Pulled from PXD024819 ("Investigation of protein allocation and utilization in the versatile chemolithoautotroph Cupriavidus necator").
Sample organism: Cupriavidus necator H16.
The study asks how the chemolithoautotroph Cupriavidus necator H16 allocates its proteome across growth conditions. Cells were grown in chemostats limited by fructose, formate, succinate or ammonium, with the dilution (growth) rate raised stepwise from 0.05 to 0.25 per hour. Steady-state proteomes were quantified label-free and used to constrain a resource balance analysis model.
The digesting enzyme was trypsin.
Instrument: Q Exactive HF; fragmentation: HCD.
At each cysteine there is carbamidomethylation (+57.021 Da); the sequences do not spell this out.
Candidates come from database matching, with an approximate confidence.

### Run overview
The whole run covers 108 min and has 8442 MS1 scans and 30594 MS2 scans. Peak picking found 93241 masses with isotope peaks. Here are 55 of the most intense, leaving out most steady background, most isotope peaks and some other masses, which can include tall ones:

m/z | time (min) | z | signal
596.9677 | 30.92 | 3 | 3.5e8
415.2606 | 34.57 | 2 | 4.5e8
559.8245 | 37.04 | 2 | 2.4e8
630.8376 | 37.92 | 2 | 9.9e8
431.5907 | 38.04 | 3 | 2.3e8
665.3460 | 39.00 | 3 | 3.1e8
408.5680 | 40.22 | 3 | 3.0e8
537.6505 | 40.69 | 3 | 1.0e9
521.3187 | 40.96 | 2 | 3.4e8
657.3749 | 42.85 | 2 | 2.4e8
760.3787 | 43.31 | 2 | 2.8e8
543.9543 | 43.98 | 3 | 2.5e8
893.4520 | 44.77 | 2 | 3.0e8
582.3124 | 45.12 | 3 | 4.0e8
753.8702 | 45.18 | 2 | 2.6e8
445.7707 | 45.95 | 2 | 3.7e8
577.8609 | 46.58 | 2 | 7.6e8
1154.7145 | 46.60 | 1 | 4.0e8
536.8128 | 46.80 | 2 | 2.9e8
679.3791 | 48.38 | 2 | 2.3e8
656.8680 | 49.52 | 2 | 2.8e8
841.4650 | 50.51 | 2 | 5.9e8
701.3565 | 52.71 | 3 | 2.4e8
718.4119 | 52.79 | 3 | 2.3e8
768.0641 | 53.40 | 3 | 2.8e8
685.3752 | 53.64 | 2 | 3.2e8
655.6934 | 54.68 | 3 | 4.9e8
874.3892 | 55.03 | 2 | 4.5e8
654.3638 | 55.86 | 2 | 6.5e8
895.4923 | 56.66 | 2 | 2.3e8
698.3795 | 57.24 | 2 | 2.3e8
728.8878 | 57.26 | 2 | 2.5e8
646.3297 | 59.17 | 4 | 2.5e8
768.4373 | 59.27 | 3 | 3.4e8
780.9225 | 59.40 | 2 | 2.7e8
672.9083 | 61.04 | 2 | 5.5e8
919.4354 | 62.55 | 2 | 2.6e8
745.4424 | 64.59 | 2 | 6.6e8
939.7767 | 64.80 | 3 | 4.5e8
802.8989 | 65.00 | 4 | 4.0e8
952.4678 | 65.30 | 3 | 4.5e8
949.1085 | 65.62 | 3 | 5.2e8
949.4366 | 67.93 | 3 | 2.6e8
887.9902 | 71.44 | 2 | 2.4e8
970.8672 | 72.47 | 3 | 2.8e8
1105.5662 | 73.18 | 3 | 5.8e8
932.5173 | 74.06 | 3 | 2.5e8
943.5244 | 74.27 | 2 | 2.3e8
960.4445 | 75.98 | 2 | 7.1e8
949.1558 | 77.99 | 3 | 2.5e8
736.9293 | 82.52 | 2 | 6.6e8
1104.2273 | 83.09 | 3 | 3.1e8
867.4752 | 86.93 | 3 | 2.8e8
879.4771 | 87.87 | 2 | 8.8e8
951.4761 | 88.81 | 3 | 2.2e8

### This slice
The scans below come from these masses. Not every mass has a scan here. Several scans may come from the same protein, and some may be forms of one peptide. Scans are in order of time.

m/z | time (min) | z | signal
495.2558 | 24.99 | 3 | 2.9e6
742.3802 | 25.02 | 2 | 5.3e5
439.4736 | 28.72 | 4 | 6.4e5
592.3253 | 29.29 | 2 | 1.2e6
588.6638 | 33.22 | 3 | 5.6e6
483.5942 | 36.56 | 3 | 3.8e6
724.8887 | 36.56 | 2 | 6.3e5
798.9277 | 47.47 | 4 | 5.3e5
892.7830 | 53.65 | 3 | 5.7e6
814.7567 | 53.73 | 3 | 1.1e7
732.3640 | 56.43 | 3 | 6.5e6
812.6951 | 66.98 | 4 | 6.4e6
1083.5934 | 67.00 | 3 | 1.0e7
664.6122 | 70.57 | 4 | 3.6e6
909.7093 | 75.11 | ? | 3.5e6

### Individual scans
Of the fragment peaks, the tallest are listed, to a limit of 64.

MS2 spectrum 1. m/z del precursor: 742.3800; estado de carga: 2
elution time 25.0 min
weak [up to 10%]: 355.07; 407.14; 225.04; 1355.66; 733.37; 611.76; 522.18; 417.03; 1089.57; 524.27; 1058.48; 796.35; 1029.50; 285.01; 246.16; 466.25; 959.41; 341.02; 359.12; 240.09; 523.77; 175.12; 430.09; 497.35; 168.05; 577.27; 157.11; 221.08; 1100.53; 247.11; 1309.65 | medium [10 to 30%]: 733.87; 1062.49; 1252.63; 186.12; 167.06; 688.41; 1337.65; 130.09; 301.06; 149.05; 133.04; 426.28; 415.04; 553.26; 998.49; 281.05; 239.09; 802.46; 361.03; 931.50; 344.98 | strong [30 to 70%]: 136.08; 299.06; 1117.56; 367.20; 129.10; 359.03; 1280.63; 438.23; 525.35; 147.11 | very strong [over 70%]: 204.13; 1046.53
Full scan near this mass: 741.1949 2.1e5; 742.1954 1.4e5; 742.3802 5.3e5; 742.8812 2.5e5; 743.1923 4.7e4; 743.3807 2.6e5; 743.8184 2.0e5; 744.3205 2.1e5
Likeliest peptide: RVAVVYNEDAYGK (prob. 99%)
Fragment ions: 129.10 is y1-H2O, 130.09 is y1-NH3, 136.08 is Y immonium, 147.11 is y1, 186.12 is y2-H2O, 204.13 is y2, 359.12 is int NED, 367.20 is y3, 426.28 is b4, 438.23 is y4, 466.25 is b8++, 497.35 is a5, 522.18 is int YNED, 523.77 is b9++, 525.35 is b5, 553.26 is y5, 688.41 is b6, 733.37 is prec-H2O++, 733.87 is prec-NH3++, 796.35 is y7, 802.46 is b7, 931.50 is b8, 959.41 is y8, 1029.50 is b9-NH3, 1046.53 is b9, 1058.48 is y9, 1089.57 is a10, 1100.53 is b10-NH3, 1117.56 is b10, 1252.63 is a11, 1280.63 is b11, 1309.65 is y12-H2O, 1337.65 is b12

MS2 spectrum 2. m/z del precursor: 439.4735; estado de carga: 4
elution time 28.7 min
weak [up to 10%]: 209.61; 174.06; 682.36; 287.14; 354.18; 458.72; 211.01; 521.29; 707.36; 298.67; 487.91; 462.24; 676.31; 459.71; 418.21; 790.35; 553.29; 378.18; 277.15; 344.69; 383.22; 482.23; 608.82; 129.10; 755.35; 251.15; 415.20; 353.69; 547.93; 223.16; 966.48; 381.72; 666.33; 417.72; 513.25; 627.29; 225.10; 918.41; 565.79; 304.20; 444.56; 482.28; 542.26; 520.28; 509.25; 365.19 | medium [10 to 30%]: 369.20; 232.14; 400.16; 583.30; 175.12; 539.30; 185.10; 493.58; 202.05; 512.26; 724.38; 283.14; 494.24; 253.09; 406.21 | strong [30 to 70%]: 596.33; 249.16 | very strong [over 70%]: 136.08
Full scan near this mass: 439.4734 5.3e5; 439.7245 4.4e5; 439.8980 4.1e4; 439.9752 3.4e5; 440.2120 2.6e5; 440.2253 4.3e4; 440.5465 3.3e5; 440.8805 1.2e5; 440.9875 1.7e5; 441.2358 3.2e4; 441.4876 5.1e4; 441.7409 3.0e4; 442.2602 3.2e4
Likeliest peptide: LYFDHINQQGGIHGR (prob. 99%)
Fragment ions: 136.08 is Y immonium, 175.12 is y1, 185.10 is y3++, 223.16 is int HI-CO, 225.10 is int DH-CO, 232.14 is y2, 249.16 is a2, 251.15 is int HI, 253.09 is int DH, 277.15 is b2, 298.67 is y6++, 354.18 is y7-NH3++, 365.19 is int HIN, 369.20 is y3, 400.16 is int FDH, 406.21 is y11+++, 418.21 is y8-NH3++, 444.56 is y12+++, 482.28 is y4, 493.58 is y13+++, 513.25 is int FDHI, 539.30 is y5, 547.93 is y14+++, 596.33 is y6, 608.82 is y11++, 666.33 is y12++, 676.31 is b5, 707.36 is y7-NH3, 724.38 is y7, 966.48 is y9

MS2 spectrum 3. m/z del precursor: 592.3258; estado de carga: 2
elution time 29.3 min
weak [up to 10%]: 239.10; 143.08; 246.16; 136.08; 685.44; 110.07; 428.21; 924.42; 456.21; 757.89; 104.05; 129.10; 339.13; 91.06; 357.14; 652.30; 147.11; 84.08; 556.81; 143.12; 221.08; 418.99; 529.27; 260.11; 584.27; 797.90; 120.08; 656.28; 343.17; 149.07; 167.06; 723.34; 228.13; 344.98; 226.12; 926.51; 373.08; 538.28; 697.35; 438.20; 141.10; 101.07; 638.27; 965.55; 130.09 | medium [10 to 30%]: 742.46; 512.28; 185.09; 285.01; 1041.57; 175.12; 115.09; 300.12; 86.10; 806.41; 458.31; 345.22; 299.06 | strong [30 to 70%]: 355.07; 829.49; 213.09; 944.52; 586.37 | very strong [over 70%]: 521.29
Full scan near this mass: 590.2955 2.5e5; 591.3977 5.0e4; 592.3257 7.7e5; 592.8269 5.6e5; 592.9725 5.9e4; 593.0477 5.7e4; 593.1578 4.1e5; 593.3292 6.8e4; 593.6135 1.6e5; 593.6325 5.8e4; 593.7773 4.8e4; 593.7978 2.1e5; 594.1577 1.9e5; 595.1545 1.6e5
Likeliest peptide: AAPDSGVQIVAR (prob. 99%)
Fragment ions: 86.10 is L/I immonium, 101.07 is Q immonium, 115.09 is a2, 143.08 is b2, 175.12 is y1, 185.09 is int PD-CO, 213.09 is int PD, 228.13 is int VQ, 246.16 is y2, 300.12 is int PDS, 345.22 is y3, 357.14 is int PDSG, 456.21 is int PDSGV, 458.31 is y4, 512.28 is y10-H2O++, 521.29 is y10++, 556.81 is y11++, 584.27 is int PDSGVQ, 586.37 is y5, 685.44 is y6, 742.46 is y7, 829.49 is y8, 926.51 is y9-H2O, 944.52 is y9, 1041.57 is y10

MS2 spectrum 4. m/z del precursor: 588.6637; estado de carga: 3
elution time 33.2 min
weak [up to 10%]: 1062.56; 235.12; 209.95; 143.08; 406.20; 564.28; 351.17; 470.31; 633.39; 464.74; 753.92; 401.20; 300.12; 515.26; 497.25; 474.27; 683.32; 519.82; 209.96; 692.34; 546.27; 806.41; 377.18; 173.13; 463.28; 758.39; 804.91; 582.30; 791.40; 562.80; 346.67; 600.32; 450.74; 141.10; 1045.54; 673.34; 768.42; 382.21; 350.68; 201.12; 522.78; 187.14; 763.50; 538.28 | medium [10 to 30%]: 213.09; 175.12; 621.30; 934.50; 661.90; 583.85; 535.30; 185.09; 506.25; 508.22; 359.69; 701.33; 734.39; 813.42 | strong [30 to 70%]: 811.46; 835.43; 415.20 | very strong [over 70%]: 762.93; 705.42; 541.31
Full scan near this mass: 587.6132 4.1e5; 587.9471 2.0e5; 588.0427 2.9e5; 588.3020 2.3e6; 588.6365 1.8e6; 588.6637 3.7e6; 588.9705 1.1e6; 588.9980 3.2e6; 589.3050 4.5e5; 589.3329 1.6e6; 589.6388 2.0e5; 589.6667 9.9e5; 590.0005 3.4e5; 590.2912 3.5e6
Against scan 3, the neutral mass is about 580.33 Da heavier. The peaks in common include scan 3's b2 and y1. Shifted by that mass, divided by the ion's charge: that scan's y10++ to 811.46 (y15++ here).
Likeliest peptide: AAPDSGVQIVAREPVVR (prob. 99%)
Fragment ions: 143.08 is b2, 175.12 is y1, 185.09 is int PD-CO, 213.09 is int PD, 300.12 is int PDS, 463.28 is y8++, 470.31 is y4, 519.82 is y9++, 541.31 is y15+++, 583.85 is y10++, 633.39 is y11++, 661.90 is y12++, 705.42 is y13++, 753.92 is y14-H2O++, 762.93 is y14++, 811.46 is y15++

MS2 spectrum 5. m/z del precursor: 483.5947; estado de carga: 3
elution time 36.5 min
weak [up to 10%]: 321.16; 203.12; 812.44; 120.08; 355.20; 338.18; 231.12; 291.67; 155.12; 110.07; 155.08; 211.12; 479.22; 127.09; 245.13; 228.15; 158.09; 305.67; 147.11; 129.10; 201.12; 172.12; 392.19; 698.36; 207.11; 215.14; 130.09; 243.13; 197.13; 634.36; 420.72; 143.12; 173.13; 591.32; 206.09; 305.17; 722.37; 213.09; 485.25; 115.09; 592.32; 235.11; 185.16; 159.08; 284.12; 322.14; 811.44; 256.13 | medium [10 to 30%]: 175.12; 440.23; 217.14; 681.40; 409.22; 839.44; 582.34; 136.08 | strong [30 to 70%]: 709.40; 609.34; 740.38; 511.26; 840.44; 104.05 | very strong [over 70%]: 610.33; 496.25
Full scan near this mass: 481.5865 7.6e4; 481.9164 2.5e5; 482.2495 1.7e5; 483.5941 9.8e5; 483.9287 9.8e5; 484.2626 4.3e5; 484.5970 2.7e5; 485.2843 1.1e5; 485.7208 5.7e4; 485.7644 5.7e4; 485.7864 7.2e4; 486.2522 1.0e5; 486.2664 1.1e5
Likeliest peptide: ARPDAVVMISAYR (prob. 99%)
Fragment ions: 104.05 is M immonium, 136.08 is Y immonium, 158.09 is y1-NH3, 159.08 is int SA, 173.13 is int IS-CO, 175.12 is y1, 201.12 is int IS, 203.12 is int VM-CO, 207.11 is int AY-CO, 211.12 is b2-NH3, 213.09 is int PD, 217.14 is int MI-CO, 228.15 is b2, 231.12 is int VM, 235.11 is int AY, 245.13 is int MI, 256.13 is b5++, 284.12 is int PDA, 305.17 is y5++, 305.67 is b6++, 321.16 is y2-NH3, 322.14 is int SAY, 338.18 is y2, 355.20 is b7++, 392.19 is y3-NH3, 409.22 is y3, 420.72 is b8++, 440.23 is b4, 479.22 is y4-NH3, 496.25 is y4, 511.26 is b5, 582.34 is a6, 591.32 is y5-H2O, 592.32 is b6-H2O, 609.34 is y5, 610.33 is b6, 681.40 is a7, 709.40 is b7, 722.37 is y6-H2O, 740.38 is y6, 812.44 is a8, 839.44 is y7, 840.44 is b8

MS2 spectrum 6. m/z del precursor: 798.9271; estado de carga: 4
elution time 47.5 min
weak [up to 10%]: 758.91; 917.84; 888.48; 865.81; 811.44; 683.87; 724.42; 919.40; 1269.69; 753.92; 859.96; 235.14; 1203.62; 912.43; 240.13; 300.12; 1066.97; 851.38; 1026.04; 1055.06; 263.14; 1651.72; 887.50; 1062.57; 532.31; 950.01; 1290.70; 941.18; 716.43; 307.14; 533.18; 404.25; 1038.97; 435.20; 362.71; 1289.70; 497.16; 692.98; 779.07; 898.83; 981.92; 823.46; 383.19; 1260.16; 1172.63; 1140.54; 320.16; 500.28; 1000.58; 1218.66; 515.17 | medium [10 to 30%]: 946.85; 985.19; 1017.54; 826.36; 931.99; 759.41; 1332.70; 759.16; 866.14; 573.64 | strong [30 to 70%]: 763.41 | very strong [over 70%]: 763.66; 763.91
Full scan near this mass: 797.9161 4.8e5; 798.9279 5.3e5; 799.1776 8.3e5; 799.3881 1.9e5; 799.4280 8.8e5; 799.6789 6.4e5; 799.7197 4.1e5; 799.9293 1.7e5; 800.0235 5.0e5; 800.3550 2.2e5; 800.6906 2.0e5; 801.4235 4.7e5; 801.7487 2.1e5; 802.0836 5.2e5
Likeliest peptide: AAPDSGVQIVAREPVVRN[Deamidated]TTEIGDAIQGSIK (prob. 75%)
Fragment ions: 240.13 is b3, 300.12 is int PDS, 404.25 is y4, 532.31 is y5, 716.43 is y7, 763.41 is y29++++, 763.66 is y29++++ isotope, 763.91 is y29++++ 2nd isotope, 865.81 is y24+++, 866.14 is y24+++ isotope, 888.48 is y9, 898.83 is y25+++, 917.84 is y26+++, 946.85 is y27+++, 950.01 is y18++, 985.19 is y28+++, 1017.54 is y29+++, 1289.70 is y24-NH3++, 1332.70 is y13

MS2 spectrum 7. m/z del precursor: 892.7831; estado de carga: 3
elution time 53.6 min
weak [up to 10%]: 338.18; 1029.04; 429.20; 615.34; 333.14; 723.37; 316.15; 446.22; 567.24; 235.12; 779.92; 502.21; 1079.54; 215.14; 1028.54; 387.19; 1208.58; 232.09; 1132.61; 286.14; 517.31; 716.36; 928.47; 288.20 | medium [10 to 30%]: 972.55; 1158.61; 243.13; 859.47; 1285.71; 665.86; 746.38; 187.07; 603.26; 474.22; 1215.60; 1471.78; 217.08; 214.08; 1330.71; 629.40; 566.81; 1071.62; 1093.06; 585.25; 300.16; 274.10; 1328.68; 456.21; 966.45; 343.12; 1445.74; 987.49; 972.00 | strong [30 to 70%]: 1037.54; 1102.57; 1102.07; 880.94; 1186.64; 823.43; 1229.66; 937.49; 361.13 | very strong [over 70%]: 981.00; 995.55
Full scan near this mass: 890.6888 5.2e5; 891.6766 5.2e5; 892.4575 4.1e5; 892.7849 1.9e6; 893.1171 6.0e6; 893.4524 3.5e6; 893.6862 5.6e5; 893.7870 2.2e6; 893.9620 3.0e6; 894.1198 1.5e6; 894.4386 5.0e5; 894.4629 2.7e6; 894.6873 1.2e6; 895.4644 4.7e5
Likeliest peptide: SSGELELSLDSIDTPHPGPDEVLIR (prob. 99%)
Fragment ions: 187.07 is int GE, 214.08 is b3-H2O, 215.14 is int EL-CO, 217.08 is int DT, 232.09 is b3, 235.12 is int PH, 243.13 is int EL, 274.10 is int SGE, 288.20 is y2, 300.16 is int GEL, 316.15 is int SLD, 333.14 is a4, 343.12 is b4-H2O, 361.13 is b4, 387.19 is int SGEL, 429.20 is int GELE, 446.22 is a5, 456.21 is b5-H2O, 474.22 is b5, 566.81 is y10++, 585.25 is b6-H2O, 603.26 is b6, 615.34 is y11++, 629.40 is y5, 665.86 is y12++, 723.37 is y13++, 779.92 is y14++, 823.43 is y15++, 880.94 is y16++, 928.47 is y17-H2O++, 937.49 is y17++, 972.00 is y18-H2O++, 981.00 is y18++, 995.55 is y9, 1028.54 is y19-H2O++, 1029.04 is y19-NH3++, 1037.54 is y19++, 1093.06 is y20-H2O++, 1102.07 is y20++, 1102.57 is y20++ isotope, 1132.61 is y10, 1158.61 is y21++, 1229.66 is y11, 1330.71 is y12, 1445.74 is y13

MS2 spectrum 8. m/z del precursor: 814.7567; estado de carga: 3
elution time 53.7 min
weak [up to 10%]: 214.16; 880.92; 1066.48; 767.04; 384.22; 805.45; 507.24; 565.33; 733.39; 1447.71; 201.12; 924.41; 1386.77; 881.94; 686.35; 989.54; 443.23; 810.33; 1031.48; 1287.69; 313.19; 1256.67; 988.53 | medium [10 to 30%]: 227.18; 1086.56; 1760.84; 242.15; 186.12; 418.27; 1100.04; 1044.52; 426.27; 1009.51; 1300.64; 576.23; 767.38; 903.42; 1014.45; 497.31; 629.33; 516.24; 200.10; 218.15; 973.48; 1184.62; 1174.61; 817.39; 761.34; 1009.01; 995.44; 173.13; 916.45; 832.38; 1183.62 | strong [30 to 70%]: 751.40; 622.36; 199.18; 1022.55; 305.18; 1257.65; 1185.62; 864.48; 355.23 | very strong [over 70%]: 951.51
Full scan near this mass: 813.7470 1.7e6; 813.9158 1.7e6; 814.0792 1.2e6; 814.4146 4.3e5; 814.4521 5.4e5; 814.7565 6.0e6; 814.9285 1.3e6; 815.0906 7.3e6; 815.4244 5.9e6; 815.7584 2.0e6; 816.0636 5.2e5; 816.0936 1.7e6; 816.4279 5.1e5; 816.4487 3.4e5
Likeliest peptide: LLQAAGKPSEFDYASIEGFISAK (prob. 99%)
Fragment ions: 186.12 is int GK, 199.18 is a2, 200.10 is int QA, 201.12 is y2-NH3, 214.16 is int LQ-CO, 218.15 is y2, 227.18 is b2, 242.15 is int LQ, 305.18 is y3, 313.19 is int LQA, 355.23 is b3, 384.22 is int LQAA, 418.27 is y4, 426.27 is b4, 497.31 is b5, 565.33 is y5, 576.23 is int PSEFD, 622.36 is y6, 629.33 is b12++, 733.39 is y7-H2O, 751.40 is y7, 864.48 is y8, 880.92 is y16++, 951.51 is y9, 973.48 is y18++, 1022.55 is y10, 1044.52 is y20++, 1100.04 is y21-NH3++, 1185.62 is y11, 1257.65 is b12, 1300.64 is y12, 1447.71 is y13, 1760.84 is y16
Probably mixed in: TGAAAAVGLVMPELDGR/2 at m/z 814.43, with 443.23 is b6, 686.35 is y6, 817.39 is y7, 916.45 is y8, 1086.56 is y10, 1256.67 is y12

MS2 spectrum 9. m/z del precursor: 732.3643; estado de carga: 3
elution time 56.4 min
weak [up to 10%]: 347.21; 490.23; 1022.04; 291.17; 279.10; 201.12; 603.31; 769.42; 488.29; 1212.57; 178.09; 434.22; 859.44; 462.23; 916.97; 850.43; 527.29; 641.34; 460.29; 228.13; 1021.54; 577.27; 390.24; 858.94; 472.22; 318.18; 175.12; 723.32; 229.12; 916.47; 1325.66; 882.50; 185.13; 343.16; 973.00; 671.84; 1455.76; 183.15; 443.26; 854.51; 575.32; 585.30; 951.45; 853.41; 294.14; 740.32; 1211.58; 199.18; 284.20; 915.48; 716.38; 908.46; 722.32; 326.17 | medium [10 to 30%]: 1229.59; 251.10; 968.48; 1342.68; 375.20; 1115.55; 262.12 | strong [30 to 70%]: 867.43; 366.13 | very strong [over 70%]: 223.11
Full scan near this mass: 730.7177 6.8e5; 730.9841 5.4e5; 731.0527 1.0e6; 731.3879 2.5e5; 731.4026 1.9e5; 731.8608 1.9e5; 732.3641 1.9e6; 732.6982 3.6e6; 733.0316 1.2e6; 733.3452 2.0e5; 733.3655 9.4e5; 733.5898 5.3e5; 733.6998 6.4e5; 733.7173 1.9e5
Likeliest peptide: SYDLGGFIINFTPENHVGSK (prob. 99%)
Fragment ions: 201.12 is int DL-CO, 223.11 is a2, 228.13 is int IN, 229.12 is int DL, 251.10 is b2, 262.12 is int NF, 279.10 is int YD, 291.17 is y3, 318.18 is int GFI, 343.16 is int DLGG, 366.13 is b3, 375.20 is int INF, 390.24 is y4, 434.22 is y8++, 488.29 is int FIIN, 527.29 is y5, 577.27 is int PENHV, 641.34 is y6, 671.84 is y12++, 722.32 is b7-H2O, 740.32 is b7, 850.43 is y16-NH3++, 853.41 is b8, 858.94 is y16++, 859.44 is y16++ isotope, 867.43 is y8, 915.48 is y17++, 951.45 is y9-NH3, 968.48 is y9, 973.00 is y18++, 1115.55 is y10, 1211.58 is y11-H2O, 1212.57 is y11-NH3, 1229.59 is y11, 1325.66 is y12-NH3, 1342.68 is y12, 1455.76 is y13

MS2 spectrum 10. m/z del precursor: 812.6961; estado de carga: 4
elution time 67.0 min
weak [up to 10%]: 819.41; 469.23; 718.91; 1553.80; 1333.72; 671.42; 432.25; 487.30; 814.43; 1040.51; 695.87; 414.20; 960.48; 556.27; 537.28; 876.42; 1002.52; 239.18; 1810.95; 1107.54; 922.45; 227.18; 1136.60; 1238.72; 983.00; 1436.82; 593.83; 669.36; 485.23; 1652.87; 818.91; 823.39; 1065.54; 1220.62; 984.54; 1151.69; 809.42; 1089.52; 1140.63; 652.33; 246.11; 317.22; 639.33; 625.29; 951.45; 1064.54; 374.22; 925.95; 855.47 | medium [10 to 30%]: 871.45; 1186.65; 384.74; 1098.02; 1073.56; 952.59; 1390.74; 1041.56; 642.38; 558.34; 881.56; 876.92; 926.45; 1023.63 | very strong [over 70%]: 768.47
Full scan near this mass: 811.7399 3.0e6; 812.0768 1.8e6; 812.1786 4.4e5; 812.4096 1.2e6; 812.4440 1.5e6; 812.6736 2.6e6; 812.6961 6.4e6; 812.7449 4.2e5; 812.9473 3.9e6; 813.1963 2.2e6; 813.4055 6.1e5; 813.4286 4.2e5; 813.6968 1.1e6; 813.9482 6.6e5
Likeliest peptide: LIEEDRVFALFGYVGTPTSQAALPLAIQAR via the M+1 peak (prob. 99%)
Fragment ions: 227.18 is b2, 374.22 is y3, 384.74 is y7++, 414.20 is int PTSQ, 485.23 is int PTSQA, 487.30 is y4, 537.28 is b9++, 556.27 is int PTSQAA, 558.34 is y5, 593.83 is b10++, 671.42 is y6, 695.87 is b12++, 718.91 is y14++, 768.47 is y7, 881.56 is y8, 952.59 is y9, 1002.52 is b8, 1023.63 is y10, 1073.56 is b9, 1151.69 is y11, 1186.65 is b10, 1238.72 is y12, 1333.72 is b11, 1390.74 is b12, 1436.82 is y14, 1553.80 is b13, 1652.87 is b14, 1810.95 is b16

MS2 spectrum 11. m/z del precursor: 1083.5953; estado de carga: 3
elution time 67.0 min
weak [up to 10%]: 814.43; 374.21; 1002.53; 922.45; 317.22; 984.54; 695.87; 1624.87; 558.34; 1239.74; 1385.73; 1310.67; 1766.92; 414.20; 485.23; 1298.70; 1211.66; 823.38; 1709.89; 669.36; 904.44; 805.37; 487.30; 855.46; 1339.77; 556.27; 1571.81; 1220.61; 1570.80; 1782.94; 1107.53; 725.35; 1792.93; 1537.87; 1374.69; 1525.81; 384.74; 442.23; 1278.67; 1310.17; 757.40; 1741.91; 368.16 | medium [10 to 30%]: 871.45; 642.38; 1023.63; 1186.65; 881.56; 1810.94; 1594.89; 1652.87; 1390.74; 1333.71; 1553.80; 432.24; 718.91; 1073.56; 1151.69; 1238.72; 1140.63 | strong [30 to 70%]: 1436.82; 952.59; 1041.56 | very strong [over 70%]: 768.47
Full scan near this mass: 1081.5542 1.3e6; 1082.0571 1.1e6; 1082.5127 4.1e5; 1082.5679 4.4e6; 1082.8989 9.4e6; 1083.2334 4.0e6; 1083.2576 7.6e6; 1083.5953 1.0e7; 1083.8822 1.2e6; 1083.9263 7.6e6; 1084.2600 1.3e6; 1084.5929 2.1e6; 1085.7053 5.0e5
Likeliest peptide: LIEEDRVFALFGYVGTPTSQAALPLAIQAR via the M+2 peak (prob. 99%)
Fragment ions: 368.16 is int FGY, 374.21 is y3, 384.74 is y7++, 414.20 is int PTSQ, 485.23 is int PTSQA, 487.30 is y4, 556.27 is int PTSQAA, 558.34 is y5, 695.87 is b12++, 718.91 is y14++, 768.47 is y7, 855.46 is b7, 881.56 is y8, 952.59 is y9, 1002.53 is b8, 1023.63 is y10, 1073.56 is b9, 1151.69 is y11, 1186.65 is b10, 1238.72 is y12, 1333.71 is b11, 1339.77 is y13, 1390.74 is b12, 1436.82 is y14, 1525.81 is a13, 1537.87 is y15, 1553.80 is b13, 1594.89 is y16, 1624.87 is a14, 1652.87 is b14, 1709.89 is b15, 1782.94 is a16, 1792.93 is b16-H2O, 1810.94 is b16

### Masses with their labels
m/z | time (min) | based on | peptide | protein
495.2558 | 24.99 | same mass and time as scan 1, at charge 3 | RVAVVYNEDAYGK | ABC transporter permease (Q0K6K4)
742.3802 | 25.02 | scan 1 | RVAVVYNEDAYGK | ABC transporter permease (Q0K6K4)
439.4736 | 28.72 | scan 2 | LYFDHINQQGGIHGR | ABC transporter permease (Q0K6K4)
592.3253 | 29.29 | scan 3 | AAPDSGVQIVAR | ABC transporter permease (Q0K6K4)
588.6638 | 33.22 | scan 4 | AAPDSGVQIVAREPVVR | ABC transporter permease (Q0K6K4)
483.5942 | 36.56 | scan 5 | ARPDAVVMISAYR | ABC transporter permease (Q0K6K4)
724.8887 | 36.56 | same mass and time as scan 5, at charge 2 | ARPDAVVMISAYR | ABC transporter permease (Q0K6K4)
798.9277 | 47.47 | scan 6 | AAPDSGVQIVAREPVVRN[Deamidated]TTEIGDAIQGSIK (uncertain) | ABC transporter permease (Q0K6K4), if the peptide is right
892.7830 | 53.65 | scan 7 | SSGELELSLDSIDTPHPGPDEVLIR | NADH oxidase (Q0K4E2)
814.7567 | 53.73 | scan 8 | LLQAAGKPSEFDYASIEGFISAK | ABC transporter permease (Q0K6K4)
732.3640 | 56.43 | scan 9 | SYDLGGFIINFTPENHVGSK | ABC transporter permease (Q0K6K4)
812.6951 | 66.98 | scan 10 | LIEEDRVFALFGYVGTPTSQAALPLAIQAR via the M+1 peak | ABC transporter permease (Q0K6K4)
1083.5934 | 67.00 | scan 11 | LIEEDRVFALFGYVGTPTSQAALPLAIQAR via the M+2 peak | ABC transporter permease (Q0K6K4)
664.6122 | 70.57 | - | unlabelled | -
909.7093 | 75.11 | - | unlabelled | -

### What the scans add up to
- Scans 1, 2, 3, 4, 5, 8, 9, 10 and 11: 8 peptides of ABC transporter permease (H16_A3293, Q0K6K4). These scans cover residues 75-89, 112-141, 187-199, 211-227, 242-254, 317-339 and 366-385 of its 400 residues. Scan 6 may belong here too.